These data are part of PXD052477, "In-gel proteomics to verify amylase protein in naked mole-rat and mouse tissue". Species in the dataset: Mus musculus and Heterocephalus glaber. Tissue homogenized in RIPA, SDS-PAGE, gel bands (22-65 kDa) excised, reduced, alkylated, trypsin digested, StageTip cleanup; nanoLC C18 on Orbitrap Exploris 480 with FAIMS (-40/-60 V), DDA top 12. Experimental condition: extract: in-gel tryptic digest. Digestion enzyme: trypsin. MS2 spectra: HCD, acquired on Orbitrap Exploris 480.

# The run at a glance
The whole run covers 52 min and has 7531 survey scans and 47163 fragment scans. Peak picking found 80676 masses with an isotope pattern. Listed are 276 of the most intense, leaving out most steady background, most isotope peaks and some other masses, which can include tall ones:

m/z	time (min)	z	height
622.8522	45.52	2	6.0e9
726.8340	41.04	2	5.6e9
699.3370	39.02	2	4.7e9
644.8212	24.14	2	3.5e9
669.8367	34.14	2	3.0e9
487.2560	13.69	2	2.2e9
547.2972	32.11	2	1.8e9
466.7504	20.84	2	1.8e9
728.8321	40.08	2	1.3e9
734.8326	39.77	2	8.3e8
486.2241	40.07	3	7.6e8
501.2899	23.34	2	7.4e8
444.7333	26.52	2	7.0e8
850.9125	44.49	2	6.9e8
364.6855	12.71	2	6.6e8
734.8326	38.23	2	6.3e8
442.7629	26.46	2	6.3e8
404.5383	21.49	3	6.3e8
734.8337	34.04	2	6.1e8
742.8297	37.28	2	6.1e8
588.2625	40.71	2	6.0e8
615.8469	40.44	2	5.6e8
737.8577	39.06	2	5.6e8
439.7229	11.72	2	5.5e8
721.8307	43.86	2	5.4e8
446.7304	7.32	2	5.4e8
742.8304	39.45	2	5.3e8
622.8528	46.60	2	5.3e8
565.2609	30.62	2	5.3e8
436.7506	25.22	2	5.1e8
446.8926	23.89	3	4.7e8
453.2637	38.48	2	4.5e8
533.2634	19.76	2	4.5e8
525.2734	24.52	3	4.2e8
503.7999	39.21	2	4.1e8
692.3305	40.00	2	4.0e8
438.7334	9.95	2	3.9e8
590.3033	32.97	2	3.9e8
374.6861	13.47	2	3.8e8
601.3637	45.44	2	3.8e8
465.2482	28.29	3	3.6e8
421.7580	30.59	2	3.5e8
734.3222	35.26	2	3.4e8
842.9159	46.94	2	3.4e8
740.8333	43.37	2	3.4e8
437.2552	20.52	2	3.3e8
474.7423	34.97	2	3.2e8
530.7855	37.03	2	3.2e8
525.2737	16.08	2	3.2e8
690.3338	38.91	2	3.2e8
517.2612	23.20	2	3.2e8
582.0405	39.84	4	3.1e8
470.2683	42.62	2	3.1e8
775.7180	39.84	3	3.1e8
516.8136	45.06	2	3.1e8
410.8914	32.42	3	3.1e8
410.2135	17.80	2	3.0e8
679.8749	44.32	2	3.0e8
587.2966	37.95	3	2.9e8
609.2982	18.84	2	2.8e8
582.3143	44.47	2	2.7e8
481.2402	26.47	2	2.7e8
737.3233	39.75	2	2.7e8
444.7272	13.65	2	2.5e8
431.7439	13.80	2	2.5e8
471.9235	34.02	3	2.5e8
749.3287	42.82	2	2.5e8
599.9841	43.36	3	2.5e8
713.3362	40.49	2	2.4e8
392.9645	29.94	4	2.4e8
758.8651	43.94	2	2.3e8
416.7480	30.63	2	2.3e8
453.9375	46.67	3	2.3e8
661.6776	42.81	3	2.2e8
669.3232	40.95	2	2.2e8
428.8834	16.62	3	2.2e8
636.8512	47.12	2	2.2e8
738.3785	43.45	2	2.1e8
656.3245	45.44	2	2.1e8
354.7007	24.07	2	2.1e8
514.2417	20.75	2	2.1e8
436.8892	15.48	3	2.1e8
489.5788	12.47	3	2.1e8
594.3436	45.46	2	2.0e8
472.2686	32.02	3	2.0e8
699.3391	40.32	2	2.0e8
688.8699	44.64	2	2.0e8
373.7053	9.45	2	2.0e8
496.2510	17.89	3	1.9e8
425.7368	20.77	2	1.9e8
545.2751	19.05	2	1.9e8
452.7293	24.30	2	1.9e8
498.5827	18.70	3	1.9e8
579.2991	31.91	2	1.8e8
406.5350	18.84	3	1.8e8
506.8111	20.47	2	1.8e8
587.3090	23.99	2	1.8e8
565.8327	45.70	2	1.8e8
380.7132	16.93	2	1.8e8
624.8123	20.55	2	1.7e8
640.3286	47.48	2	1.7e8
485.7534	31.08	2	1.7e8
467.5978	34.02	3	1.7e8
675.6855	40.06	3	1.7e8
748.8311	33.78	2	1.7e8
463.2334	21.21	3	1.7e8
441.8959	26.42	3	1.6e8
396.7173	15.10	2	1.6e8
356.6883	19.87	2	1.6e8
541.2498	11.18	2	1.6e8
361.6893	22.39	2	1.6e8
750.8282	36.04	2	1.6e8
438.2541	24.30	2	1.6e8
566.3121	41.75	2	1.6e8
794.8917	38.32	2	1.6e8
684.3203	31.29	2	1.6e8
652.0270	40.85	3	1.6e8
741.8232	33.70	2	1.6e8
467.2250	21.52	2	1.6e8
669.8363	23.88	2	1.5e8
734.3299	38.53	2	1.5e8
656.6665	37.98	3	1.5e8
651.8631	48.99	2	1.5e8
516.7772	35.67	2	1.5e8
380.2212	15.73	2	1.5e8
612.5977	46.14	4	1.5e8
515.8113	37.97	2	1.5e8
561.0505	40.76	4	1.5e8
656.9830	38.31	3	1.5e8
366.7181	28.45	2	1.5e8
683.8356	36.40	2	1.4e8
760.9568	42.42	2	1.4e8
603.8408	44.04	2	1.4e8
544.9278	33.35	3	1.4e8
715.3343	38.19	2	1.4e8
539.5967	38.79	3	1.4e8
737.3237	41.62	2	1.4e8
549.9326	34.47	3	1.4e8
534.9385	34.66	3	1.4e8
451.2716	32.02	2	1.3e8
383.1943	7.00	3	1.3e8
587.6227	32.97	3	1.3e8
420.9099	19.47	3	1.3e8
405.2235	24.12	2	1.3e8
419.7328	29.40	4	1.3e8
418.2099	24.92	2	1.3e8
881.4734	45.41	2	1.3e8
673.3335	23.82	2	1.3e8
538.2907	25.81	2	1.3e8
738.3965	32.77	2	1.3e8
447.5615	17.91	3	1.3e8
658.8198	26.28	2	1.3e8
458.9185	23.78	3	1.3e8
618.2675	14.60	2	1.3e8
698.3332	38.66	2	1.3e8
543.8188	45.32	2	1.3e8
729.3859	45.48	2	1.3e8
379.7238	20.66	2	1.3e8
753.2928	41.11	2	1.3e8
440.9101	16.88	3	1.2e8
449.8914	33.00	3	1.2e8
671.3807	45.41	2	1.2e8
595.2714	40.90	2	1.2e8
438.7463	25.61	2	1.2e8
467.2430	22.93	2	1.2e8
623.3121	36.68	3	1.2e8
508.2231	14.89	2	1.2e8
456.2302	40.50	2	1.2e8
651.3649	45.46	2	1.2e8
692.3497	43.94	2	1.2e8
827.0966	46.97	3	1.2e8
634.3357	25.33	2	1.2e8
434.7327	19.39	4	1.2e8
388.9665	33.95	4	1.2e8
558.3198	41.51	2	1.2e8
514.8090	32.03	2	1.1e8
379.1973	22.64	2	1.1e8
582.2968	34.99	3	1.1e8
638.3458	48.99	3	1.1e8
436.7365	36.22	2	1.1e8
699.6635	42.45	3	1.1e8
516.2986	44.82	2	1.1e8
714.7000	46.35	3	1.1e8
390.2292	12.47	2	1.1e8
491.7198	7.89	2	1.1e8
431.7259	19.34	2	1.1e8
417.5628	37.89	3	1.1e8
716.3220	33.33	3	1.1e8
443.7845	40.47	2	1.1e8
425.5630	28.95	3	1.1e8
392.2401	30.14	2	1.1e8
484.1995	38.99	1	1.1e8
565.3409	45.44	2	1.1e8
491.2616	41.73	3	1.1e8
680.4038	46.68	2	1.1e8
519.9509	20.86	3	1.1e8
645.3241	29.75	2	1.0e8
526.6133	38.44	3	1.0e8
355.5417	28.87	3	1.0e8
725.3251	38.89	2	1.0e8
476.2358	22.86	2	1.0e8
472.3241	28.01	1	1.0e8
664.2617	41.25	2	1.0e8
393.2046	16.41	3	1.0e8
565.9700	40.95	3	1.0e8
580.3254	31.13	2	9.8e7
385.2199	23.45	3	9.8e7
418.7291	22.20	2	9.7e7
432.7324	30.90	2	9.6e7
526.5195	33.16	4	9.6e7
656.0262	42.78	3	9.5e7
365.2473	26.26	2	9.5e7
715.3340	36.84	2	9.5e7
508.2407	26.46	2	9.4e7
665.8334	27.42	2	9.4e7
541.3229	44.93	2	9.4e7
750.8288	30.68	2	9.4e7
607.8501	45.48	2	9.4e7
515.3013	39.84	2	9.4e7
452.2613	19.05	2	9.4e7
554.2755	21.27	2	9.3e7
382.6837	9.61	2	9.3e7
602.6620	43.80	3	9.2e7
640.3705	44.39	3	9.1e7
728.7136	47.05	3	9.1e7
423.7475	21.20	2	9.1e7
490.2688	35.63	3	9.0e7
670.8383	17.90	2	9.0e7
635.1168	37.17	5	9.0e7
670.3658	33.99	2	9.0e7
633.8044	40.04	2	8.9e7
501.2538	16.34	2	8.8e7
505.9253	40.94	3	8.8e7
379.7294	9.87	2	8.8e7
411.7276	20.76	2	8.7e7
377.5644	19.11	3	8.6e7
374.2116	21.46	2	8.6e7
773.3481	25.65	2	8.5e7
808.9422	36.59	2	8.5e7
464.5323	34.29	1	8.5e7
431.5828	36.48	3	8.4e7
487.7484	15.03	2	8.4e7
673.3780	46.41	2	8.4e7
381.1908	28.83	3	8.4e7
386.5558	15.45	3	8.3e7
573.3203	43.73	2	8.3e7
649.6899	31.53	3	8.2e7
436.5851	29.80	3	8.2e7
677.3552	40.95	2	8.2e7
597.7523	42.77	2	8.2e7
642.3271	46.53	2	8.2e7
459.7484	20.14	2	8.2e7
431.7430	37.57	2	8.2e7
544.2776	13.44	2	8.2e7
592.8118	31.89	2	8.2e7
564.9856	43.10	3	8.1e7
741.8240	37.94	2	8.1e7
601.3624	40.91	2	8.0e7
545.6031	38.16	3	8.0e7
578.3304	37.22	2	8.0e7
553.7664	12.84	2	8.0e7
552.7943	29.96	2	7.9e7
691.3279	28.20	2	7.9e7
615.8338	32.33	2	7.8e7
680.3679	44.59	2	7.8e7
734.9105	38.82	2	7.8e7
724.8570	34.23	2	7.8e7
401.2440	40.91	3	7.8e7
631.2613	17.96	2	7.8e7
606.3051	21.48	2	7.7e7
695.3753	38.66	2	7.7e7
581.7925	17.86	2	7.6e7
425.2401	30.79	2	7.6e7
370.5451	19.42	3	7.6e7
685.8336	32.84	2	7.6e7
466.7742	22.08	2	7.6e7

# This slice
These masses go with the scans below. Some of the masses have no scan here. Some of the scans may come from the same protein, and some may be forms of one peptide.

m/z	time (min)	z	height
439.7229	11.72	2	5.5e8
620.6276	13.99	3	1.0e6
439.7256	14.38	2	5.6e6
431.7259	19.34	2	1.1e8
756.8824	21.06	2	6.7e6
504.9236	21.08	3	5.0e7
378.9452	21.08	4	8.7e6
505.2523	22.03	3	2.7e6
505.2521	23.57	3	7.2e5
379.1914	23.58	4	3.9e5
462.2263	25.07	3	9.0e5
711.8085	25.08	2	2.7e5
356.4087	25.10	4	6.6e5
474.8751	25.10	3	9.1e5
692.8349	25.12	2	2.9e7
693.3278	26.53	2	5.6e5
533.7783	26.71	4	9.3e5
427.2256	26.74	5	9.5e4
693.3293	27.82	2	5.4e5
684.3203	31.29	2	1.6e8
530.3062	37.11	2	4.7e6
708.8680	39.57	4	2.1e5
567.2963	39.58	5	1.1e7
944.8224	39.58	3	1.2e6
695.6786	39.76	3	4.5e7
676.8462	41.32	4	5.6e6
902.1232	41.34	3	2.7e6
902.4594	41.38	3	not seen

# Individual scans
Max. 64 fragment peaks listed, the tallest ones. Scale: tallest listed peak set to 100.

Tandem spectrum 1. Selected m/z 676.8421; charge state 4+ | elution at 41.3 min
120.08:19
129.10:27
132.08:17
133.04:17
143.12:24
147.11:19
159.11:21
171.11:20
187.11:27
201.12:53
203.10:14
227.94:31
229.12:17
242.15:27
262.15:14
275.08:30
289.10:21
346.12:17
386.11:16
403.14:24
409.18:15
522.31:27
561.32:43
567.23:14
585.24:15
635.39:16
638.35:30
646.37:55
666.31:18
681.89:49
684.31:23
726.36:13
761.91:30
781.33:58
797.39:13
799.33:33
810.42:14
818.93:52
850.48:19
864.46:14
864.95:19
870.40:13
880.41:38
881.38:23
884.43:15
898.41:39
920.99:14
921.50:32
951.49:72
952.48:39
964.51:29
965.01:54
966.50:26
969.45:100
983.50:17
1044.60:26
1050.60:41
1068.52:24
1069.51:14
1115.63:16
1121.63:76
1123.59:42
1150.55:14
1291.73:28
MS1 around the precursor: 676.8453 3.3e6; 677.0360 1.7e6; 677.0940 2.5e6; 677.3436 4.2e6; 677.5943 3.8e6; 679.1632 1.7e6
Peptide call: ENFGHVDVAVNC[Carbamidomethyl]AGIAVANKTYNLK
Reliability: 99%
Protein: 3-hydroxyacyl-CoA dehydrogenase type-2 (Hsd17b10, G5BAY5, Heterocephalus glaber)
Ion assignments:
120.08 → imm(F)
129.10 → y1-H2O+
133.04 → imm(C(cam))
143.12 → internal VA-CO
147.11 → y1+
171.11 → internal VA
242.15 → internal AGI
275.08 → internal NC[Carbamidomethyl]
289.10 → internal C[Carbamidomethyl]AG
346.12 → internal NC[Carbamidomethyl]A
403.14 → internal NC[Carbamidomethyl]AG
409.18 → internal GHVD
561.32 → y10++
567.23 → b5-H2O+
585.24 → b5+
638.35 → y5+
646.37 → y12++
666.31 → b6-H2O+
681.89 → y13++
684.31 → b6+
761.91 → y14++
781.33 → b7-H2O+
799.33 → b7+
810.42 → y15-NH3++
818.93 → y15++
881.38 → b8-NH3+
898.41 → b8+
969.45 → b9+
1050.60 → y9+
1068.52 → b10+
1121.63 → y10+
1291.73 → y12+

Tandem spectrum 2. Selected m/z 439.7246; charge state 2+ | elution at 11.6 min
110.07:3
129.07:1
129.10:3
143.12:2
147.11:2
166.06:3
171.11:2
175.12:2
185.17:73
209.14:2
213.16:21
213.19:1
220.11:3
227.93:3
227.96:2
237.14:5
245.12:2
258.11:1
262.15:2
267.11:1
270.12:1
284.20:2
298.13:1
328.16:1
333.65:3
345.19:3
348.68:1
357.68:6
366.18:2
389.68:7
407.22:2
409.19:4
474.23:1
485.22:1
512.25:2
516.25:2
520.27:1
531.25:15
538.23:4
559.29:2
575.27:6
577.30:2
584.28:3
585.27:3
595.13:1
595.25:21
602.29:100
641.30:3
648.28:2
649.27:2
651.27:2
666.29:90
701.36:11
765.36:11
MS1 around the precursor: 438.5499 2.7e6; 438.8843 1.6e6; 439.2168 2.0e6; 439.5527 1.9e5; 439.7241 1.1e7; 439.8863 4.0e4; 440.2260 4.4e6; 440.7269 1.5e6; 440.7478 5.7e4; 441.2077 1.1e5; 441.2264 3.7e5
Peptide call: LVAGEM[Oxidation]SR
Reliability: 99%
Protein: 3-hydroxyacyl-CoA dehydrogenase type-2 (Hsd17b10, G5BAY5, Heterocephalus glaber)
Ion assignments:
129.07 → internal AG
143.12 → internal VA-CO
171.11 → internal VA
175.12 → y1+
185.17 → a2+
213.16 → b2+
245.12 → y2-NH3+
262.15 → y2+
284.20 → b3+
298.13 → y5++
333.65 → y6++
345.19 → y3-CH4SO+
409.19 → y3+
474.23 → y4-CH4SO+
531.25 → y5-CH4SO+
538.23 → y4+
595.25 → y5+
602.29 → y6-CH4SO+
648.28 → y6-H2O+
649.27 → y6-NH3+
666.29 → y6+
701.36 → y7-CH4SO+
765.36 → y7+

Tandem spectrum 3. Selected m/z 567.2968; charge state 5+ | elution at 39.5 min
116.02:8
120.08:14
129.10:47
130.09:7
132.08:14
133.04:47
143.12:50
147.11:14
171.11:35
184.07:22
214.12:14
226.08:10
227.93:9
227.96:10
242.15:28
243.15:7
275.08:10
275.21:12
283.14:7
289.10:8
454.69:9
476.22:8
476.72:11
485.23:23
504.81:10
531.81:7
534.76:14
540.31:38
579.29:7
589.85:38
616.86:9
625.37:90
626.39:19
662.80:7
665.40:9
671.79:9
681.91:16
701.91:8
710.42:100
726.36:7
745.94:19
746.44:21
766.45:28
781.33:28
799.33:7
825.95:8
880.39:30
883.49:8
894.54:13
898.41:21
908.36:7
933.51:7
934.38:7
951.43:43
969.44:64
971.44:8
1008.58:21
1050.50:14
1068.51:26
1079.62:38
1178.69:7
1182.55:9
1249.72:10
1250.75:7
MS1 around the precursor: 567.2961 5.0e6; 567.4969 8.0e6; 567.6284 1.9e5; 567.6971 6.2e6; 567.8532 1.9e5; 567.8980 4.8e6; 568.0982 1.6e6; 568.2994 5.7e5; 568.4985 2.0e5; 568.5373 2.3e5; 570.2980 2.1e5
Relative to scan 1, the neutral mass is about 128.11 Da heavier. Recurring here: that scan's b8+, b9+, b10+ and y1+. Shifted by that mass, divided by the ion's charge: that scan's y5+ to 766.45 (y6+ here), y9+ to 1178.69 (y10+ here), y10+ to 1249.72 (y11+ here), y10++ to 625.37 (y11++ here), y12++ to 710.42 (y13++ here).
Peptide call: ENFGHVDVAVNC[Carbamidomethyl]AGIAVANKTYNLKK
Reliability: 99%
Protein: 3-hydroxyacyl-CoA dehydrogenase type-2 (Hsd17b10, G5BAY5, Heterocephalus glaber)
Ion assignments:
120.08 → imm(F)
129.10 → y1-H2O+
130.09 → y1-NH3+
133.04 → imm(C(cam))
143.12 → internal VA-CO
147.11 → y1+
171.11 → internal VA
214.12 → internal VN
226.08 → b2-H2O+
242.15 → internal AGI
275.08 → internal NC[Carbamidomethyl]
275.21 → y2+
289.10 → internal C[Carbamidomethyl]AG
476.22 → b9-H2O++
476.72 → b9-NH3++
485.23 → b9++
534.76 → b10++
540.31 → y9++
589.85 → y10++
616.86 → y11-NH3++
625.37 → y11++
662.80 → b12-H2O++
665.40 → y5+
671.79 → b12++
681.91 → y12++
701.91 → y13-NH3++
710.42 → y13++
745.94 → y14++
746.44 → y14++ 13C
766.45 → y6+
781.33 → b7-H2O+
825.95 → y15++
880.39 → b8-H2O+
894.54 → y7+
898.41 → b8+
951.43 → b9-H2O+
969.44 → b9+
1008.58 → y8+
1050.50 → b10-H2O+
1068.51 → b10+
1079.62 → y9+
1178.69 → y10+
1182.55 → b11+
1249.72 → y11+

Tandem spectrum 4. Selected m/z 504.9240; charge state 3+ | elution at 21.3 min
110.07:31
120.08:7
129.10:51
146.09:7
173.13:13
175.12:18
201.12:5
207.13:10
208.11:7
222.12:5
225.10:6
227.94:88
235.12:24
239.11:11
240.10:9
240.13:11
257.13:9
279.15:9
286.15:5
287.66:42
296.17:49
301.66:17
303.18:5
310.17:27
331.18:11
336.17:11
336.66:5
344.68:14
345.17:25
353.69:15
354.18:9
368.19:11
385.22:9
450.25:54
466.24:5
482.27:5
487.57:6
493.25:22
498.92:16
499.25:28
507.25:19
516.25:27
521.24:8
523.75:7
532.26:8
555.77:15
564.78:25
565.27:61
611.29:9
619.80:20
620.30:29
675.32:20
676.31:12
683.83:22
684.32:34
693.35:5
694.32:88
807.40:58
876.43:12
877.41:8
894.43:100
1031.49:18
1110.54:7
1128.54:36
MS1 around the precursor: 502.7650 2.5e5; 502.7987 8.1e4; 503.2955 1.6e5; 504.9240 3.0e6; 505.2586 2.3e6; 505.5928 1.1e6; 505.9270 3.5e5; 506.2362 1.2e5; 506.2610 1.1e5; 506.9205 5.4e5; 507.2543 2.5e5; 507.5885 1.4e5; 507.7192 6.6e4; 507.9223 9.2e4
Peptide call: KQQPHSLEDFQR
Reliability: 99%
Protein: 3-hydroxyacyl-CoA dehydrogenase type-2 (Hsd17b10, G5BAY5, Heterocephalus glaber)
Ion assignments:
110.07 → imm(H)
120.08 → b2-H2O++
173.13 → internal SL-CO
175.12 → y1+
201.12 → internal SL
207.13 → internal PH-CO
225.10 → internal HS
235.12 → internal PH
240.13 → b2-NH3+
257.13 → internal QQ
286.15 → y2-NH3+
301.66 → b5-NH3++
303.18 → y2+
310.17 → b5++
344.68 → b6-H2O++
345.17 → b6-NH3++
353.69 → b6++
368.19 → b3-NH3+
385.22 → b3+
450.25 → y3+
482.27 → b4+
498.92 → p-H2O+++
499.25 → p-NH3+++
507.25 → y8-H2O++
516.25 → y8++
523.75 → b9-NH3++
532.26 → b9++
555.77 → y9-H2O++
564.78 → y9++
565.27 → y4+
619.80 → y10-H2O++
620.30 → y10-NH3++
676.31 → y5-H2O+
683.83 → y11-H2O++
684.32 → y11-NH3++
694.32 → y5+
807.40 → y6+
876.43 → y7-H2O+
877.41 → y7-NH3+
894.43 → y7+
1031.49 → y8+
1110.54 → y9-H2O+
1128.54 → y9+

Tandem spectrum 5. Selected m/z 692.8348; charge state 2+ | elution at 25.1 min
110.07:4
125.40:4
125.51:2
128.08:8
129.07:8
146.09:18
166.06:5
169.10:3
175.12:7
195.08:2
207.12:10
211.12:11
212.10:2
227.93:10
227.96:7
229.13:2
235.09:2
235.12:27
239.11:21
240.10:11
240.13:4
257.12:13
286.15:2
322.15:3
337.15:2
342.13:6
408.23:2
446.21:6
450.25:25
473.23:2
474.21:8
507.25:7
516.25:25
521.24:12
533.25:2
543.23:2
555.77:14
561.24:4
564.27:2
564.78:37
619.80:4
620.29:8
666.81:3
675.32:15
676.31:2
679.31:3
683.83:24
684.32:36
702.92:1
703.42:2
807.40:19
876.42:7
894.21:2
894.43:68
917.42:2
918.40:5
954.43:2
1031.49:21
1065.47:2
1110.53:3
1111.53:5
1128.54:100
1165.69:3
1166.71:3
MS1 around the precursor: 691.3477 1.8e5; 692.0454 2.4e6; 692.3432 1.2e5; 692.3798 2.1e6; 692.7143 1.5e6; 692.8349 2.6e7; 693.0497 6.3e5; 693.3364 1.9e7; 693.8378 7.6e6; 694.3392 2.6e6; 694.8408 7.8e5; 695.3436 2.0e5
Against scan 4, the neutral mass is about 128.10 Da lighter. Shared peaks include that scan's y1+, y3+, y6+, y7+, y8+, y8++, y9+ and y9++. Shifted by that mass: that scan's b3+ to 257.12 (b2+ here).
Peptide call: QQPHSLEDFQR
Reliability: 99%
Protein: 3-hydroxyacyl-CoA dehydrogenase type-2 (Hsd17b10, G5BAY5, Heterocephalus glaber)
Ion assignments:
110.07 → imm(H)
175.12 → y1+
207.12 → internal PH-CO
229.13 → a2+
235.12 → internal PH
239.11 → b2-H2O+
240.10 → b2-NH3+
257.12 → b2+
286.15 → y2-NH3+
322.15 → internal PHS
450.25 → y3+
473.23 → b4-H2O+
474.21 → b4-NH3+
507.25 → y8-H2O++
516.25 → y8++
555.77 → y9-H2O++
561.24 → b5-NH3+
564.78 → y9++
619.80 → y10-H2O++
620.29 → y10-NH3++
676.31 → y5-H2O+
679.31 → internal PHSLED
683.83 → p-H2O++
684.32 → p-NH3++
807.40 → y6+
876.42 → y7-H2O+
894.43 → y7+
917.42 → b8-H2O+
918.40 → b8-NH3+
1031.49 → y8+
1110.53 → y9-H2O+
1128.54 → y9+

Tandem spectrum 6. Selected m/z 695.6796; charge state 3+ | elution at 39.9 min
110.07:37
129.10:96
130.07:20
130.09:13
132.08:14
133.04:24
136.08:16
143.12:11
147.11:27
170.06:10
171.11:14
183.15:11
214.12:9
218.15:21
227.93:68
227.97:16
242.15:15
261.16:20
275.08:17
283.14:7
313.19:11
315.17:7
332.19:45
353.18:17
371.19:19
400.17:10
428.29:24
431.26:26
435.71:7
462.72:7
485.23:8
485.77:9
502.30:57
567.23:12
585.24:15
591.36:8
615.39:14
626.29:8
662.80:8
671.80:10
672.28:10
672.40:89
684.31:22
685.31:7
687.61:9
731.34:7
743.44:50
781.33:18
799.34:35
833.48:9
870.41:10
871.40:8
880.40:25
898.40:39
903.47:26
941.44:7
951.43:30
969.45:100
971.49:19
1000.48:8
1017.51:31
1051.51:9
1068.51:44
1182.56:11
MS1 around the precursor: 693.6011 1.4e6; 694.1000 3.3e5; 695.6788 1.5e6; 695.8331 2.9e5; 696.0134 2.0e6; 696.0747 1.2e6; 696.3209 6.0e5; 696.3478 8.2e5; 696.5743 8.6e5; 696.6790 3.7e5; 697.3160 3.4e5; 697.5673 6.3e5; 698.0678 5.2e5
Compared with scan 1, this peptide measures about 619.32 Da lighter. Shared peaks include that scan's b5+, b6+, b7+, b8+, b9+, b10+ and y1+. Moved by the same mass: scan 1's y10+ to 502.30 (y5+ here), y12+ to 672.40 (y7+ here).
Peptide call: ENFGHVDVAVNC[Carbamidomethyl]AGIAVANK
Reliability: 99%
Protein: 3-hydroxyacyl-CoA dehydrogenase type-2 (Hsd17b10, G5BAY5, Heterocephalus glaber)
Ion assignments:
110.07 → imm(H)
129.10 → y1-H2O+
130.09 → y1-NH3+
133.04 → imm(C(cam))
143.12 → internal VA-CO
147.11 → y1+
171.11 → internal VA
214.12 → internal VN
242.15 → internal AGI
261.16 → y2+
275.08 → internal NC[Carbamidomethyl]
313.19 → internal AGIA
315.17 → y3-NH3+
332.19 → y3+
400.17 → b7++
431.26 → y4+
485.23 → b9++
502.30 → y5+
567.23 → b5-H2O+
585.24 → b5+
615.39 → y6+
662.80 → b12-H2O++
671.80 → b12++
672.40 → y7+
684.31 → b6+
743.44 → y8+
781.33 → b7-H2O+
799.34 → b7+
870.41 → a8+
880.40 → b8-H2O+
898.40 → b8+
903.47 → y9+
951.43 → b9-H2O+
969.45 → b9+
1000.48 → y10-NH3+
1017.51 → y10+
1068.51 → b10+
1182.56 → b11+

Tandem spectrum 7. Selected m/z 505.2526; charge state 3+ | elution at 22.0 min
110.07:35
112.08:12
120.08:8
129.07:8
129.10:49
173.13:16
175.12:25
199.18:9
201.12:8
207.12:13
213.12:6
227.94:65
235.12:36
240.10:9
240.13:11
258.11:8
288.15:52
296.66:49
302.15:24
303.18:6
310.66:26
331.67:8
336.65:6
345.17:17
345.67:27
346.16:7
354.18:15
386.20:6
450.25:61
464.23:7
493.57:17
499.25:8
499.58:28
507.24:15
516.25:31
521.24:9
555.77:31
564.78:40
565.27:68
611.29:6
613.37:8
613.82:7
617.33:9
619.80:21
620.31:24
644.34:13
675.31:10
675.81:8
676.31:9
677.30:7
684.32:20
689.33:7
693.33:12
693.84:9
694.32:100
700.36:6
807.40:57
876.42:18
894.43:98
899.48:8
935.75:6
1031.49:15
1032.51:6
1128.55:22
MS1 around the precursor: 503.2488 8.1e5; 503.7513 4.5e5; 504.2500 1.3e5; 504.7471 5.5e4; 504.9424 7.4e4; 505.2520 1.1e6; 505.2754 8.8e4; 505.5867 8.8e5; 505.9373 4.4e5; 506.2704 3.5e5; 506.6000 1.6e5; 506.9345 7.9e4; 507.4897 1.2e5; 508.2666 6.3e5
Against scan 4, the neutral mass is about 0.99 Da heavier. Recurring here: that scan's y4+, y5+, y6+, y7+, y8+, y8++, y9+ and y9++. Shifted by that mass, divided by the ion's charge: that scan's b3+ to 386.20, b5++ to 310.66, b6++ to 354.18.
Peptide call: KQQ[Deamidated]PHSLEDFQR
Reliability: 60%
Other candidates: KQ[Deamidated]QPHSLEDFQR (confidence 40%)
The site of the modification is ambiguous.
Protein: 3-hydroxyacyl-CoA dehydrogenase type-2 (Hsd17b10, G5BAY5, Heterocephalus glaber)
Ion assignments, assuming the first:
110.07 → imm(H)
120.08 → b2-H2O++
173.13 → internal SL-CO
175.12 → y1+
201.12 → internal SL
207.12 → internal PH-CO
235.12 → internal PH
240.13 → b2-NH3+
258.11 → internal QQ[Deamidated]
302.15 → b5-NH3++
303.18 → y2+
310.66 → b5++
345.17 → b6-H2O++
345.67 → b6-NH3++
354.18 → b6++
386.20 → b3+
450.25 → y3+
499.25 → p-H2O+++
499.58 → p-NH3+++
507.24 → y8-H2O++
516.25 → y8++
555.77 → y9-H2O++
564.78 → y9++
565.27 → y4+
620.31 → b5+
676.31 → y5-H2O+
677.30 → y5-NH3+
684.32 → y11-H2O++
689.33 → b6-H2O+
693.33 → y11++
694.32 → y5+
807.40 → y6+
876.42 → y7-H2O+
894.43 → y7+
1031.49 → y8+
1128.55 → y9+

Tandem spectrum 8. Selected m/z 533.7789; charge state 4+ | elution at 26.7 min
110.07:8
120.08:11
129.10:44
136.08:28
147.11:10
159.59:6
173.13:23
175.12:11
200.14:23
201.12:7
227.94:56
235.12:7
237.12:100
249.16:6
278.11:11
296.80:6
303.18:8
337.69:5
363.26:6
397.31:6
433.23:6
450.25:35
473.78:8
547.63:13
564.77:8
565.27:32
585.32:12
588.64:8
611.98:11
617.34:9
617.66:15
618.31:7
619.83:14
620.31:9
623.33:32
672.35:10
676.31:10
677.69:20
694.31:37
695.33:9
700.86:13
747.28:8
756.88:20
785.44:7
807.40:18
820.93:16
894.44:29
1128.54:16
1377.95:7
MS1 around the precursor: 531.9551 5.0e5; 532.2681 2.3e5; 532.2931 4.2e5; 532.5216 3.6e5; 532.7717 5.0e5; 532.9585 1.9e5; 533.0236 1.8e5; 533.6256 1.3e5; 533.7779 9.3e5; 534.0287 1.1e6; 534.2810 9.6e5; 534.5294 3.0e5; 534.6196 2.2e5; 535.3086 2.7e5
Against scan 4, the neutral mass is about 619.34 Da heavier. Shared peaks include that scan's y2+, y3+, y4+, y5+, y6+, y7+, y9+ and y9++. Shifted by that mass, divided by the ion's charge: scan 4's b5++ to 619.83 (b10++ here).
Peptide call: TYNLKKQQPHSLEDFQR
Reliability: 99%
Protein: 3-hydroxyacyl-CoA dehydrogenase type-2 (Hsd17b10, G5BAY5, Heterocephalus glaber)
Ion assignments:
110.07 → imm(H)
120.08 → imm(F)
136.08 → imm(Y)
173.13 → internal SL-CO
175.12 → y1+
201.12 → internal SL
235.12 → internal PH
237.12 → a2+
278.11 → internal YN
303.18 → y2+
450.25 → y3+
547.63 → y13+++
564.77 → y9++
565.27 → y4+
585.32 → y14+++
619.83 → b10++
623.33 → y15+++
676.31 → y5-H2O+
677.69 → y16+++
694.31 → y5+
756.88 → y12++
807.40 → y6+
820.93 → y13++
894.44 → y7+
1128.54 → y9+

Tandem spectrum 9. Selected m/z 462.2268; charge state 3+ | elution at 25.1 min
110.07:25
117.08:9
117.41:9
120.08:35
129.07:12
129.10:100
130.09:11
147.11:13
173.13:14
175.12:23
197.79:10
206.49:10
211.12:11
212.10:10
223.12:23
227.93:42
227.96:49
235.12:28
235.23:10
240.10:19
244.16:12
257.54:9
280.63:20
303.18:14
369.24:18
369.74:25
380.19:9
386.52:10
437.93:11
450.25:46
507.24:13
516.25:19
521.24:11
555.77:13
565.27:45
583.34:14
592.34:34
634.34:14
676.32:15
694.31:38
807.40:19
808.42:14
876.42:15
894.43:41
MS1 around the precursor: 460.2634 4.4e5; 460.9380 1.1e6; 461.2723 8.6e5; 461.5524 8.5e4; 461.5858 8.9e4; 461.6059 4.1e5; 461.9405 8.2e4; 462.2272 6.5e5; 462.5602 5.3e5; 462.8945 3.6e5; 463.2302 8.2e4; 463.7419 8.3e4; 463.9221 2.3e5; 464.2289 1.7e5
Same neutral mass as scan 5, in a different charge state and at about the same time. Recurring here: scan 5's y1+, y3+, y6+, y7+ and y8++.
Peptide call: QQPHSLEDFQR
Reliability: 99%
Protein: 3-hydroxyacyl-CoA dehydrogenase type-2 (Hsd17b10, G5BAY5, Heterocephalus glaber)
Ion assignments:
110.07 → imm(H)
120.08 → imm(F)
175.12 → y1+
240.10 → b2-NH3+
280.63 → b5-H2O++
303.18 → y2+
450.25 → y3+
507.24 → y8-H2O++
516.25 → y8++
555.77 → y9-H2O++
565.27 → y4+
694.31 → y5+
807.40 → y6+
876.42 → y7-H2O+
894.43 → y7+

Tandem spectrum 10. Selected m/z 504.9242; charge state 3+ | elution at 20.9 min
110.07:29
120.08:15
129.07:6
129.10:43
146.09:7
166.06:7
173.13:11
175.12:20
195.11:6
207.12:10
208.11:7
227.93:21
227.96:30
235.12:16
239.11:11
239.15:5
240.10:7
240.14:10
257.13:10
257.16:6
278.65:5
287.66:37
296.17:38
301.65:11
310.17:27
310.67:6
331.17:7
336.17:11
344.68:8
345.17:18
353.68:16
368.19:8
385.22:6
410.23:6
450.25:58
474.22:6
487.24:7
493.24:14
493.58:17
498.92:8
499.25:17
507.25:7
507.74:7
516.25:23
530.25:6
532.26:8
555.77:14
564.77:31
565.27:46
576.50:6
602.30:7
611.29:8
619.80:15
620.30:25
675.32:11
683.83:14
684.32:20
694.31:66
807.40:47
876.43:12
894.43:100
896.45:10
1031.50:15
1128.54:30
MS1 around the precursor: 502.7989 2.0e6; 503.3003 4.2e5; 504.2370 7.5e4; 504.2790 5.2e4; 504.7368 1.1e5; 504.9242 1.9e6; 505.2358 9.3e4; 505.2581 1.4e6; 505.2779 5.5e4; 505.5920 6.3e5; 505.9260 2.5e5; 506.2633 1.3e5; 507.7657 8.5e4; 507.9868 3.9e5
The same precursor as scan 4 and at about the same time. Recurring here: scan 4's y4+, y5+, y6+, y7+, y8+, y8++, y9+ and y9++.
Peptide call: KQQPHSLEDFQR
Reliability: 99%
Protein: 3-hydroxyacyl-CoA dehydrogenase type-2 (Hsd17b10, G5BAY5, Heterocephalus glaber)
Ion assignments:
110.07 → imm(H)
120.08 → imm(F)
175.12 → y1+
207.12 → internal PH-CO
235.12 → internal PH
239.15 → b2-H2O+
240.14 → b2-NH3+
257.13 → internal QQ
257.16 → b2+
301.65 → b5-NH3++
310.17 → b5++
344.68 → b6-H2O++
345.17 → b6-NH3++
353.68 → b6++
368.19 → b3-NH3+
385.22 → b3+
410.23 → b7++
450.25 → y3+
498.92 → p-H2O+++
499.25 → p-NH3+++
507.25 → y8-H2O++
507.74 → y8-NH3++
516.25 → y8++
532.26 → b9++
555.77 → y9-H2O++
564.77 → y9++
565.27 → y4+
602.30 → b5-NH3+
619.80 → y10-H2O++
620.30 → y10-NH3++
683.83 → y11-H2O++
684.32 → y11-NH3++
694.31 → y5+
807.40 → y6+
876.43 → y7-H2O+
894.43 → y7+
1031.50 → y8+
1128.54 → y9+

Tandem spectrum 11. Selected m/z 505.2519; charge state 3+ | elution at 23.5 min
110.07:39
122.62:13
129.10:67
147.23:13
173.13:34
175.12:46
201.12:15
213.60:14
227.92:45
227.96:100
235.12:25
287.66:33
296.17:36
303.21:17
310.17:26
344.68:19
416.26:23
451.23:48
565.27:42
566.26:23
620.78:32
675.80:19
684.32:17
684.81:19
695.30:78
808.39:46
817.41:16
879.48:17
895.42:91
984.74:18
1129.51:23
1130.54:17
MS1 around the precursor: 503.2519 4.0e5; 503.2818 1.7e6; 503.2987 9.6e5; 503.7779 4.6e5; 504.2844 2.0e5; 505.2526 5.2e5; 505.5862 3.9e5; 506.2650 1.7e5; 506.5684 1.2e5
Compared with scan 10, this peptide measures about 0.98 Da heavier. The peaks in common include scan 10's b5++ and y1+. Shifted by that mass: scan 10's y3+ to 451.23, y4+ to 566.26, y5+ to 695.30, y6+ to 808.39, y7+ to 895.42.
Peptide call: KQQPHSLEDFQ[Deamidated]R
Reliability: 98%
Protein: 3-hydroxyacyl-CoA dehydrogenase type-2 (Hsd17b10, G5BAY5, Heterocephalus glaber)
Ion assignments:
110.07 → imm(H)
173.13 → internal SL-CO
175.12 → y1+
201.12 → internal SL
235.12 → internal PH
310.17 → b5++
344.68 → b6-H2O++
451.23 → y3+
565.27 → y9++
566.26 → y4+
620.78 → y10-NH3++
684.32 → y11-H2O++
684.81 → y11-NH3++
695.30 → y5+
808.39 → y6+
895.42 → y7+

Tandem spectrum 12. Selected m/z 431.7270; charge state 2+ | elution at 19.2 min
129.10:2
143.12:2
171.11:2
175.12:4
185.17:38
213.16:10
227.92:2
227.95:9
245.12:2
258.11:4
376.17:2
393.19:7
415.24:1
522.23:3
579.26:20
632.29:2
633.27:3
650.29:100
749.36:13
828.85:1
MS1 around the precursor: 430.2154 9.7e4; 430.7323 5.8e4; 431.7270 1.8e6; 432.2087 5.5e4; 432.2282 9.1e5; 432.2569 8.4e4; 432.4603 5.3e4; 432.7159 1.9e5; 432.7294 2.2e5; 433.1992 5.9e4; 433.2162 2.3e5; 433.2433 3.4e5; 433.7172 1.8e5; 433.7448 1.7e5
Against scan 2, the neutral mass is about 16.00 Da lighter. Recurring here: that scan's b2+ and y1+. Shifted by that mass: scan 2's y3+ to 393.19, y4+ to 522.23, y5+ to 579.26, y6+ to 650.29, y7+ to 749.36.
Peptide call: LVAGEMSR
Reliability: 99%
Protein: 3-hydroxyacyl-CoA dehydrogenase type-2 (Hsd17b10, G5BAY5, Heterocephalus glaber)
Ion assignments:
143.12 → internal VA-CO
171.11 → internal VA
175.12 → y1+
185.17 → a2+
213.16 → b2+
245.12 → y2-NH3+
258.11 → internal AGE
376.17 → y3-NH3+
393.19 → y3+
522.23 → y4+
579.26 → y5+
632.29 → y6-H2O+
633.27 → y6-NH3+
650.29 → y6+
749.36 → y7+

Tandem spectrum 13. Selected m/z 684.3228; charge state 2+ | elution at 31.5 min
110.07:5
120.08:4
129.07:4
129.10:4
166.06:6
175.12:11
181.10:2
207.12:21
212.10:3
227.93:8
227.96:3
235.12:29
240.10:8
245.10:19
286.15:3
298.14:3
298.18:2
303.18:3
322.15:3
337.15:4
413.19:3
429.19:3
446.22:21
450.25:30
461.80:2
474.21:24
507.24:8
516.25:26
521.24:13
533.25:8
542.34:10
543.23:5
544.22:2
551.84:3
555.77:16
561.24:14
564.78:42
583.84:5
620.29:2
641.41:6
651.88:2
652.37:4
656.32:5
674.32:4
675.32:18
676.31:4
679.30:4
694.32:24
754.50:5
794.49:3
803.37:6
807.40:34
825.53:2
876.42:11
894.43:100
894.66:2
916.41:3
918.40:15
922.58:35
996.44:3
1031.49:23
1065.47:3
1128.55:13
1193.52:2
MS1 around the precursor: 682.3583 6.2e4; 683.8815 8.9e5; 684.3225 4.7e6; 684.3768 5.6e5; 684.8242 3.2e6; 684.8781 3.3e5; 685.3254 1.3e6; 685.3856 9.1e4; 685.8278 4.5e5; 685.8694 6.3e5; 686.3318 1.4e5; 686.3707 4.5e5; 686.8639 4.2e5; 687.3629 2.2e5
Compared with scan 5, the neutral mass is about 17.02 Da lighter. The peaks in common include scan 5's y1+, y3+, y6+, y7+, y8+, y8++, y9+ and y9++. Shifted by that mass: scan 5's b2+ to 240.10.
Peptide call: [Gln->pyro-Glu]-QQPHSLEDFQR
Reliability: 99%
Protein: 3-hydroxyacyl-CoA dehydrogenase type-2 (Hsd17b10, G5BAY5, Heterocephalus glaber)
Ion assignments:
110.07 → imm(H)
120.08 → imm(F)
175.12 → y1+
207.12 → internal PH-CO
212.10 → a2+
235.12 → internal PH
240.10 → b2+
286.15 → y2-NH3+
303.18 → y2+
322.15 → internal PHS
337.15 → b3+
446.22 → a4+
450.25 → y3+
474.21 → b4+
507.24 → y8-H2O++
516.25 → y8++
533.25 → a5+
543.23 → b5-H2O+
544.22 → b5-NH3+
555.77 → y9-H2O++
561.24 → b5+
564.78 → y9++
620.29 → y10-NH3++
656.32 → b6-H2O+
674.32 → b6+
675.32 → p-H2O++
676.31 → y5-H2O+
679.30 → internal PHSLED
694.32 → y5+
803.37 → b7+
807.40 → y6+
876.42 → y7-H2O+
894.43 → y7+
918.40 → b8+
1031.49 → y8+
1065.47 → b9+
1128.55 → y9+
1193.52 → b10+

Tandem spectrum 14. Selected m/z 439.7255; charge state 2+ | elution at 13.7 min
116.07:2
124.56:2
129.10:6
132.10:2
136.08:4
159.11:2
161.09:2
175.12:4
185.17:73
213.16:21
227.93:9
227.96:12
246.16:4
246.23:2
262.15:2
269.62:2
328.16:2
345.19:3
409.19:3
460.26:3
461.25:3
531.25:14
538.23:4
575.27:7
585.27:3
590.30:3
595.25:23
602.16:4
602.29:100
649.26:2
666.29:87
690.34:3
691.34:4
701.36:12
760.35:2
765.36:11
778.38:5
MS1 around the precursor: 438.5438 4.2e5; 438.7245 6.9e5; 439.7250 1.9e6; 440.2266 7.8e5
Same precursor as scan 2, but 2 min later. Recurring here: that scan's b2+, y1+, y2+, y3+, y4+, y5+, y6+ and y7+.
Peptide call: LVAGEM[Oxidation]SR
Reliability: 99%
Protein: 3-hydroxyacyl-CoA dehydrogenase type-2 (Hsd17b10, G5BAY5, Heterocephalus glaber)
Ion assignments:
175.12 → y1+
185.17 → a2+
213.16 → b2+
262.15 → y2+
269.62 → y4++
345.19 → y3-CH4SO+
409.19 → y3+
531.25 → y5-CH4SO+
538.23 → y4+
595.25 → y5+
602.29 → y6-CH4SO+
649.26 → y6-NH3+
666.29 → y6+
701.36 → y7-CH4SO+
765.36 → y7+

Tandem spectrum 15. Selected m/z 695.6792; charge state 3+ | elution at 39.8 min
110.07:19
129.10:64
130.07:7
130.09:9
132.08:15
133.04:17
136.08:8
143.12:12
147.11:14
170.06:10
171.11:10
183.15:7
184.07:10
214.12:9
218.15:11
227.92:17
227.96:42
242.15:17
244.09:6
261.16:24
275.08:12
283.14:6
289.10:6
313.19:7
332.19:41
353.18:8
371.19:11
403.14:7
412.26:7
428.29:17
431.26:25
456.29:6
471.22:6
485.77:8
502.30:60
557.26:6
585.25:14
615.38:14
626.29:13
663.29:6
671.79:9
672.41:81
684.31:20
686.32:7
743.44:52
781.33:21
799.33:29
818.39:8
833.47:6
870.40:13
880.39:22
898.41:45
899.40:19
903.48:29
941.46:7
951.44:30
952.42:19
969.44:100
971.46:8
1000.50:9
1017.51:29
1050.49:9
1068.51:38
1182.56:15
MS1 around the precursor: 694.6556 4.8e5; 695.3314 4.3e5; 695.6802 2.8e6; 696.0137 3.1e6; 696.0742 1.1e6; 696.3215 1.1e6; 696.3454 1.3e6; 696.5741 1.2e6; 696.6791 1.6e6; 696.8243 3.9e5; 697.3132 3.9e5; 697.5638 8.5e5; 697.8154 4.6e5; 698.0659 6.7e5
Same precursor as scan 6 and at about the same time. The peaks in common include scan 6's y3+, y4+, y5+, y6+, y7+, y8+, y9+ and y10+.
Peptide call: ENFGHVDVAVNC[Carbamidomethyl]AGIAVANK
Reliability: 99%
Protein: 3-hydroxyacyl-CoA dehydrogenase type-2 (Hsd17b10, G5BAY5, Heterocephalus glaber)
Ion assignments:
110.07 → imm(H)
129.10 → y1-H2O+
130.09 → y1-NH3+
133.04 → imm(C(cam))
143.12 → internal VA-CO
147.11 → y1+
171.11 → internal VA
214.12 → internal VN
242.15 → internal AGI
244.09 → b2+
261.16 → y2+
275.08 → internal NC[Carbamidomethyl]
289.10 → internal C[Carbamidomethyl]AG
313.19 → internal AGIA
332.19 → y3+
403.14 → internal NC[Carbamidomethyl]AG
431.26 → y4+
502.30 → y5+
585.25 → b5+
615.38 → y6+
663.29 → b12-NH3++
671.79 → b12++
672.41 → y7+
684.31 → b6+
743.44 → y8+
781.33 → b7-H2O+
799.33 → b7+
880.39 → b8-H2O+
898.41 → b8+
903.48 → y9+
951.44 → b9-H2O+
952.42 → b9-NH3+
969.44 → b9+
1000.50 → y10-NH3+
1017.51 → y10+
1050.49 → b10-H2O+
1068.51 → b10+
1182.56 → b11+

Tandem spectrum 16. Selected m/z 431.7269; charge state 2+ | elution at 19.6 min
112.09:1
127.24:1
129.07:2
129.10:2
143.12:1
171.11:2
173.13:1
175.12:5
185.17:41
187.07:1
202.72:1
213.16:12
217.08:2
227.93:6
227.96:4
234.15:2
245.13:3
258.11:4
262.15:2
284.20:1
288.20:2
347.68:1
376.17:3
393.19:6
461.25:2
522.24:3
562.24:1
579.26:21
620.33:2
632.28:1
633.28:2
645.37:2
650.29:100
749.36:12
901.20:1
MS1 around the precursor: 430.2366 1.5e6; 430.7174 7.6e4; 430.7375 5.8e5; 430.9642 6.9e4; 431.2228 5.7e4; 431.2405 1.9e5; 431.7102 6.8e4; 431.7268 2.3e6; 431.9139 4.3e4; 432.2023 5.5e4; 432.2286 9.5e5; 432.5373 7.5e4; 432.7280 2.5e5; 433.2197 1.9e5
The same precursor as scan 12 and at about the same time. The peaks in common include that scan's b2+, y1+, y3+, y4+, y5+, y6+ and y7+.
Peptide call: LVAGEMSR
Reliability: 99%
Protein: 3-hydroxyacyl-CoA dehydrogenase type-2 (Hsd17b10, G5BAY5, Heterocephalus glaber)
Ion assignments:
112.09 → imm(R-NH3)
129.07 → internal AG
143.12 → internal VA-CO
171.11 → internal VA
175.12 → y1+
185.17 → a2+
187.07 → internal GE
213.16 → b2+
245.13 → y2-NH3+
258.11 → internal AGE
262.15 → y2+
284.20 → b3+
376.17 → y3-NH3+
393.19 → y3+
522.24 → y4+
579.26 → y5+
632.28 → y6-H2O+
650.29 → y6+
749.36 → y7+

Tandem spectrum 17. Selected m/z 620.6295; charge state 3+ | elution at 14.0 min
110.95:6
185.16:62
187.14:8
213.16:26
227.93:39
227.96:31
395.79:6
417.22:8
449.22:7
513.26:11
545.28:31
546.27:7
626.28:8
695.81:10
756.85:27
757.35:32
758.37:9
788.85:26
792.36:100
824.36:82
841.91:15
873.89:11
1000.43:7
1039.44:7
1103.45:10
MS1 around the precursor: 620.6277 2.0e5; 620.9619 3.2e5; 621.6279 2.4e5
Relative to scan 2, this peptide measures about 981.43 Da heavier. Recurring here: that scan's b2+. Shifted by that mass, divided by the ion's charge: that scan's y5++ to 788.85 (y14++ here), y6++ to 824.36 (y15++ here).
Peptide call: LVAGEM[Oxidation]SRNEPDQGGQR
Reliability: 99%
Protein: 3-hydroxyacyl-CoA dehydrogenase type-2 (Hsd17b10, G5BAY5, Heterocephalus glaber)
Ion assignments:
185.16 → a2+
213.16 → b2+
417.22 → y4+
545.28 → y5+
695.81 → y12++
757.35 → y7+
788.85 → y14++
792.36 → y15-CH4SO++
824.36 → y15++
873.89 → y16++
1000.43 → y9+

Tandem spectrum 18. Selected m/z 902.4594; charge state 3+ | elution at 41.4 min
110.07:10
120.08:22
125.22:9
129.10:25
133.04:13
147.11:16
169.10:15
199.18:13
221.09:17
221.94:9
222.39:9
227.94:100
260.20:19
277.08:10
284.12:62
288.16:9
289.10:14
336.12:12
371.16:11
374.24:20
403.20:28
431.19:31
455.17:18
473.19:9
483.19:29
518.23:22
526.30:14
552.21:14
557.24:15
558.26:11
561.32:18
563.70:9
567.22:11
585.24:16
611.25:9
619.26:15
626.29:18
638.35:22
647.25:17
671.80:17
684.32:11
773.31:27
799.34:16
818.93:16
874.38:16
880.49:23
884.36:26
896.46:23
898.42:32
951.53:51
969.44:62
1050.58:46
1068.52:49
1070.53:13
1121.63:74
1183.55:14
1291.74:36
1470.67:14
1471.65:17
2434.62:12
Peptide call: ENFGHVDVAVNC[Carbamidomethyl]AGIAVANKTYNLK as its M+1 isotope
Reliability: 99%
Protein: 3-hydroxyacyl-CoA dehydrogenase type-2 (Hsd17b10, G5BAY5, Heterocephalus glaber)
Ion assignments:
110.07 → imm(H)
120.08 → imm(F)
129.10 → y1-H2O+
133.04 → imm(C(cam))
147.11 → y1+
260.20 → y2+
284.12 → b5-H2O++
289.10 → internal C[Carbamidomethyl]AG
374.24 → y3+
561.32 → y10++
585.24 → b5+
638.35 → y5+
671.80 → b12++
684.32 → b6+
799.34 → b7+
818.93 → y15++
880.49 → y7+
896.46 → p-NH3+++
898.42 → b8+
951.53 → y8+
969.44 → b9+
1050.58 → y9+
1068.52 → b10+
1121.63 → y10+
1291.74 → y12+

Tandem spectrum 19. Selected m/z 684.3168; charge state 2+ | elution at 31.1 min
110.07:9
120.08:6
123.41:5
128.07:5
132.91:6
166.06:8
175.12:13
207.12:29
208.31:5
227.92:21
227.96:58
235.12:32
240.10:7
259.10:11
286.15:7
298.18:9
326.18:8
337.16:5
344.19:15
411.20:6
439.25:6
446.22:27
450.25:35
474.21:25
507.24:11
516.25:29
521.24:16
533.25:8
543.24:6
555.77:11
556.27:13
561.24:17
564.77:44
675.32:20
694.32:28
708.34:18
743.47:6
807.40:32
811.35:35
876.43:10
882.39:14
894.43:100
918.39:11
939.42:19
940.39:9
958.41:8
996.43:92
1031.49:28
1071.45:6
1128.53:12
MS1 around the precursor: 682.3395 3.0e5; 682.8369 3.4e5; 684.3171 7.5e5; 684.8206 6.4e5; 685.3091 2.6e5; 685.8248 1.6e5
The same precursor as scan 13 and at about the same time. Shared peaks include that scan's y3+, y5+, y6+, y7+, y8+, y8++, y9+ and y9++.
Peptide call: [Gln->pyro-Glu]-QQPHSLEDFQR
Reliability: 90%
Protein: 3-hydroxyacyl-CoA dehydrogenase type-2 (Hsd17b10, G5BAY5, Heterocephalus glaber)
Ion assignments:
110.07 → imm(H)
120.08 → imm(F)
175.12 → y1+
207.12 → internal PH-CO
235.12 → internal PH
240.10 → b2+
286.15 → y2-NH3+
337.16 → b3+
446.22 → a4+
450.25 → y3+
474.21 → b4+
507.24 → y8-H2O++
516.25 → y8++
533.25 → b9++
555.77 → y9-H2O++
556.27 → y9-NH3++
561.24 → b5+
564.77 → y9++
675.32 → p-H2O++
694.32 → y5+
807.40 → y6+
876.43 → y7-H2O+
894.43 → y7+
918.39 → b8+
1031.49 → y8+
1128.53 → y9+

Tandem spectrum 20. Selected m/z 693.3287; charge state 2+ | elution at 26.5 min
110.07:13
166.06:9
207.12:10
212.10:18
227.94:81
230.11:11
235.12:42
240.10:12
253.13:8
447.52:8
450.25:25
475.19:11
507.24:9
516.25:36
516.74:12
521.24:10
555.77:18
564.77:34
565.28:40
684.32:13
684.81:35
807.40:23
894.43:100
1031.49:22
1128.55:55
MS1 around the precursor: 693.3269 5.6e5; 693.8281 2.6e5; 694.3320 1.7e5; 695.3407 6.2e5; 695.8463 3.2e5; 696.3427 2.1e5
Peptide call: Q[Deamidated]QPHSLEDFQR
Reliability: 50%
Other candidates: QQ[Deamidated]PHSLEDFQR (confidence 40%)
Protein: 3-hydroxyacyl-CoA dehydrogenase type-2 (Hsd17b10, G5BAY5, Heterocephalus glaber)
Ion assignments, assuming the first:
110.07 → imm(H)
207.12 → internal PH-CO
230.11 → a2+
235.12 → internal PH
240.10 → b2-H2O+
450.25 → y3+
475.19 → b4-NH3+
507.24 → y8-H2O++
516.25 → y8++
555.77 → y9-H2O++
564.77 → y9++
565.28 → y4+
684.32 → p-H2O++
684.81 → p-NH3++
807.40 → y6+
894.43 → y7+
1031.49 → y8+
1128.55 → y9+

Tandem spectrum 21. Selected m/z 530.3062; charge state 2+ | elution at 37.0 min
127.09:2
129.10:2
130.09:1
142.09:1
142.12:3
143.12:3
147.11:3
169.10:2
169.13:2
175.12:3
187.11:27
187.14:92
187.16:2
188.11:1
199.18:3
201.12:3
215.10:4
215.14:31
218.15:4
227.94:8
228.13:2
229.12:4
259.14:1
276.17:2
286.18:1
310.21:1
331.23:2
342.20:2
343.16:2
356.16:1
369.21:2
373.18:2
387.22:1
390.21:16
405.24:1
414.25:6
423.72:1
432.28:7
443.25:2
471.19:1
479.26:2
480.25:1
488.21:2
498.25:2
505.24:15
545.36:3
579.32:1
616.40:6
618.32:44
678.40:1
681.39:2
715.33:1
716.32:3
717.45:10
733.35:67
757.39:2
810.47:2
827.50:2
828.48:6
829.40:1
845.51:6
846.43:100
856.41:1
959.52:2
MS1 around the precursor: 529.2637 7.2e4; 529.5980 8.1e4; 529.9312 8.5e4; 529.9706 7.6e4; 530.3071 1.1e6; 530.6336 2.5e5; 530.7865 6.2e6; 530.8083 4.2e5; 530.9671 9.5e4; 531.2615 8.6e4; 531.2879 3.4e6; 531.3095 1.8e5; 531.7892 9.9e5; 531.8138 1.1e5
Peptide call: DVQTALTLAK
Reliability: 99%
Protein: 3-hydroxyacyl-CoA dehydrogenase type-2 (Hsd17b10, G5BAY5, Heterocephalus glaber)
Ion assignments:
129.10 → y1-H2O+
130.09 → y1-NH3+
147.11 → y1+
187.11 → a2+
188.11 → a2+ 13C
201.12 → y2-NH3+
215.10 → b2+
218.15 → y2+
331.23 → y3+
343.16 → b3+
414.25 → y8-H2O++
432.28 → y4+
545.36 → y5+
616.40 → y6+
717.45 → y7+
827.50 → y8-H2O+
828.48 → y8-NH3+
845.51 → y8+
Likely interfering peptide: TLLDIDNTR, charge 2, m/z 530.79; its peaks: y1+ 175.12, b2+ 215.14, y2+ 276.17, y3+ 390.21, b4+ 443.25, y4+ 505.24, y5+ 618.32, y6+ 733.35, y7+ 846.43, y8+ 959.52

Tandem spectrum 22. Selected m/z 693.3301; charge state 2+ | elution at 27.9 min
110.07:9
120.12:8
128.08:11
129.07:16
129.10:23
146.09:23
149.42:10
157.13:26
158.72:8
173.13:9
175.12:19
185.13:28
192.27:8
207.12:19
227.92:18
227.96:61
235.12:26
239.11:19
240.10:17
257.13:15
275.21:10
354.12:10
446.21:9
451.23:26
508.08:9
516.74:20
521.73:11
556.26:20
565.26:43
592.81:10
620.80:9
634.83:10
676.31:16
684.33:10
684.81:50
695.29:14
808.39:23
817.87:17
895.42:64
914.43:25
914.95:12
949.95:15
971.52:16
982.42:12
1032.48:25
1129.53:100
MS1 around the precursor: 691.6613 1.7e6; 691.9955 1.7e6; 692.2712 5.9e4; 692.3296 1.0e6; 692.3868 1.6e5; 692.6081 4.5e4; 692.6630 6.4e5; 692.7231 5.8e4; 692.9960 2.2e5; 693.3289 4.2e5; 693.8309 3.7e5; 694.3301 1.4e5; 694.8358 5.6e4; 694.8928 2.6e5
Against scan 9, the neutral mass is about 0.99 Da heavier. The peaks in common include that scan's y1+. Moved by the same mass, divided by the ion's charge: that scan's y3+ to 451.23, y5+ to 695.29, y6+ to 808.39, y7+ to 895.42, y8++ to 516.74.
Peptide call: QQPHSLEDFQ[Deamidated]R
Reliability: 98%
Protein: 3-hydroxyacyl-CoA dehydrogenase type-2 (Hsd17b10, G5BAY5, Heterocephalus glaber)
Ion assignments:
110.07 → imm(H)
175.12 → y1+
207.12 → internal PH-CO
235.12 → internal PH
239.11 → b2-H2O+
240.10 → b2-NH3+
257.13 → b2+
451.23 → y3+
516.74 → y8++
556.26 → y9-H2O++
565.26 → y9++
684.33 → p-H2O++
684.81 → p-NH3++
695.29 → y5+
808.39 → y6+
895.42 → y7+
1032.48 → y8+
1129.53 → y9+

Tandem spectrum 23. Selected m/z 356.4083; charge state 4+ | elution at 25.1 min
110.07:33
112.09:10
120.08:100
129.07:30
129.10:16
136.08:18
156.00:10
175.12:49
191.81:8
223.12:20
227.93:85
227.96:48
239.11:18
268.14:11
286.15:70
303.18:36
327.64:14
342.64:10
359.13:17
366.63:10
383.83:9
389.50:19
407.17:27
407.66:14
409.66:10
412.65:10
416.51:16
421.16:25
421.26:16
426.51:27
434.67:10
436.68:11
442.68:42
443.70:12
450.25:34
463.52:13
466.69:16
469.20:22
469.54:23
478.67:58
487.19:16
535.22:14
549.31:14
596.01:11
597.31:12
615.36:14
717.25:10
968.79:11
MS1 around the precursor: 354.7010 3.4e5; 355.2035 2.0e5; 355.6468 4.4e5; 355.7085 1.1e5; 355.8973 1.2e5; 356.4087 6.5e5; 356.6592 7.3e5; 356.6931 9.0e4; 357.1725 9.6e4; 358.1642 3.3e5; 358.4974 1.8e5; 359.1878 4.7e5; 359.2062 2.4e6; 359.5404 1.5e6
Relative to scan 9, the neutral mass is about 37.95 Da heavier. Recurring here: scan 9's y1+, y2+ and y3+. Moved by the same mass, divided by the ion's charge: that scan's y8++ to 535.22.
Peptide call: QQPHSLEDFQR with a calcium ion in place of two protons (+37.947 Da) (unlocalised)
Reliability: 90%
Protein: 3-hydroxyacyl-CoA dehydrogenase type-2 (Hsd17b10, G5BAY5, Heterocephalus glaber)
Ion assignments:
110.07 → imm(H)
112.09 → imm(R-NH3)
120.08 → imm(F)
175.12 → y1+
239.11 → b2-H2O+
286.15 → y2-NH3+
303.18 → y2+
366.63 → y5++
389.50 → y9+++
421.16 → b7-NH3++
450.25 → y3+
466.69 → y7++
478.67 → b8-NH3++
487.19 → b8++
535.22 → y8++
717.25 → internal PHSLE[Cation:Ca]D

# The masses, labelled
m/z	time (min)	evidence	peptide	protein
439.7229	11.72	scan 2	LVAGEM[Oxidation]SR	Hsd17b10
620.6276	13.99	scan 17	LVAGEM[Oxidation]SRNEPDQGGQR	Hsd17b10
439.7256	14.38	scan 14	LVAGEM[Oxidation]SR	Hsd17b10
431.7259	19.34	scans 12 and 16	LVAGEMSR	Hsd17b10
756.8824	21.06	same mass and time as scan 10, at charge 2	KQQPHSLEDFQR	Hsd17b10
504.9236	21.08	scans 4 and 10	KQQPHSLEDFQR	Hsd17b10
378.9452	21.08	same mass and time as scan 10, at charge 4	KQQPHSLEDFQR	Hsd17b10
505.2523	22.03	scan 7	KQQ[Deamidated]PHSLEDFQR (site uncertain)	Hsd17b10
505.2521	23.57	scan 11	KQQPHSLEDFQ[Deamidated]R	Hsd17b10
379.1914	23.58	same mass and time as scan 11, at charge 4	KQQPHSLEDFQ[Deamidated]R	Hsd17b10
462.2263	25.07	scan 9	QQPHSLEDFQR	Hsd17b10
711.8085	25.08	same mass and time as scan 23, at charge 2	QQPHSLEDFQR, carrying a calcium ion in place of two protons (+37.947 Da) at an undetermined site	Hsd17b10
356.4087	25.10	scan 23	QQPHSLEDFQR with a calcium ion in place of two protons (+37.947 Da); the site is not settled	Hsd17b10
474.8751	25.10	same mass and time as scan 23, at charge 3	QQPHSLEDFQR plus a calcium ion in place of two protons (+37.947 Da), site not determined	Hsd17b10
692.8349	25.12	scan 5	QQPHSLEDFQR	Hsd17b10
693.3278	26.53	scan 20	Q[Deamidated]QPHSLEDFQR (uncertain)	Hsd17b10
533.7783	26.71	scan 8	TYNLKKQQPHSLEDFQR	Hsd17b10
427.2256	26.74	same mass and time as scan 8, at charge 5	TYNLKKQQPHSLEDFQR	Hsd17b10
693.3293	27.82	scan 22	QQPHSLEDFQ[Deamidated]R	Hsd17b10
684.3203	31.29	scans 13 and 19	[Gln->pyro-Glu]-QQPHSLEDFQR	Hsd17b10
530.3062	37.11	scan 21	DVQTALTLAK	Hsd17b10
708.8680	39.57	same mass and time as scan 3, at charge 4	ENFGHVDVAVNC[Carbamidomethyl]AGIAVANKTYNLKK	Hsd17b10
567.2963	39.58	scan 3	ENFGHVDVAVNC[Carbamidomethyl]AGIAVANKTYNLKK	Hsd17b10
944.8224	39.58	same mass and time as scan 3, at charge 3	ENFGHVDVAVNC[Carbamidomethyl]AGIAVANKTYNLKK	Hsd17b10
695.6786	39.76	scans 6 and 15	ENFGHVDVAVNC[Carbamidomethyl]AGIAVANK	Hsd17b10
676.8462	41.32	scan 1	ENFGHVDVAVNC[Carbamidomethyl]AGIAVANKTYNLK	Hsd17b10
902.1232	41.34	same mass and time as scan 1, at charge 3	ENFGHVDVAVNC[Carbamidomethyl]AGIAVANKTYNLK	Hsd17b10
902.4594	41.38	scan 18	ENFGHVDVAVNC[Carbamidomethyl]AGIAVANKTYNLK as its M+1 isotope	Hsd17b10

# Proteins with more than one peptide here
- Scans 1, 2, 3, 4, 5, 6, 7, 8, 9, 10, 11, 12, 13, 14, 15, 16, 17, 18, 19, 20, 21, 22 and 23: 9 peptides of 3-hydroxyacyl-CoA dehydrogenase type-2 (Hsd17b10, G5BAY5, Heterocephalus glaber). These scans cover residues 70-116 and 131-147 of its 261 residues.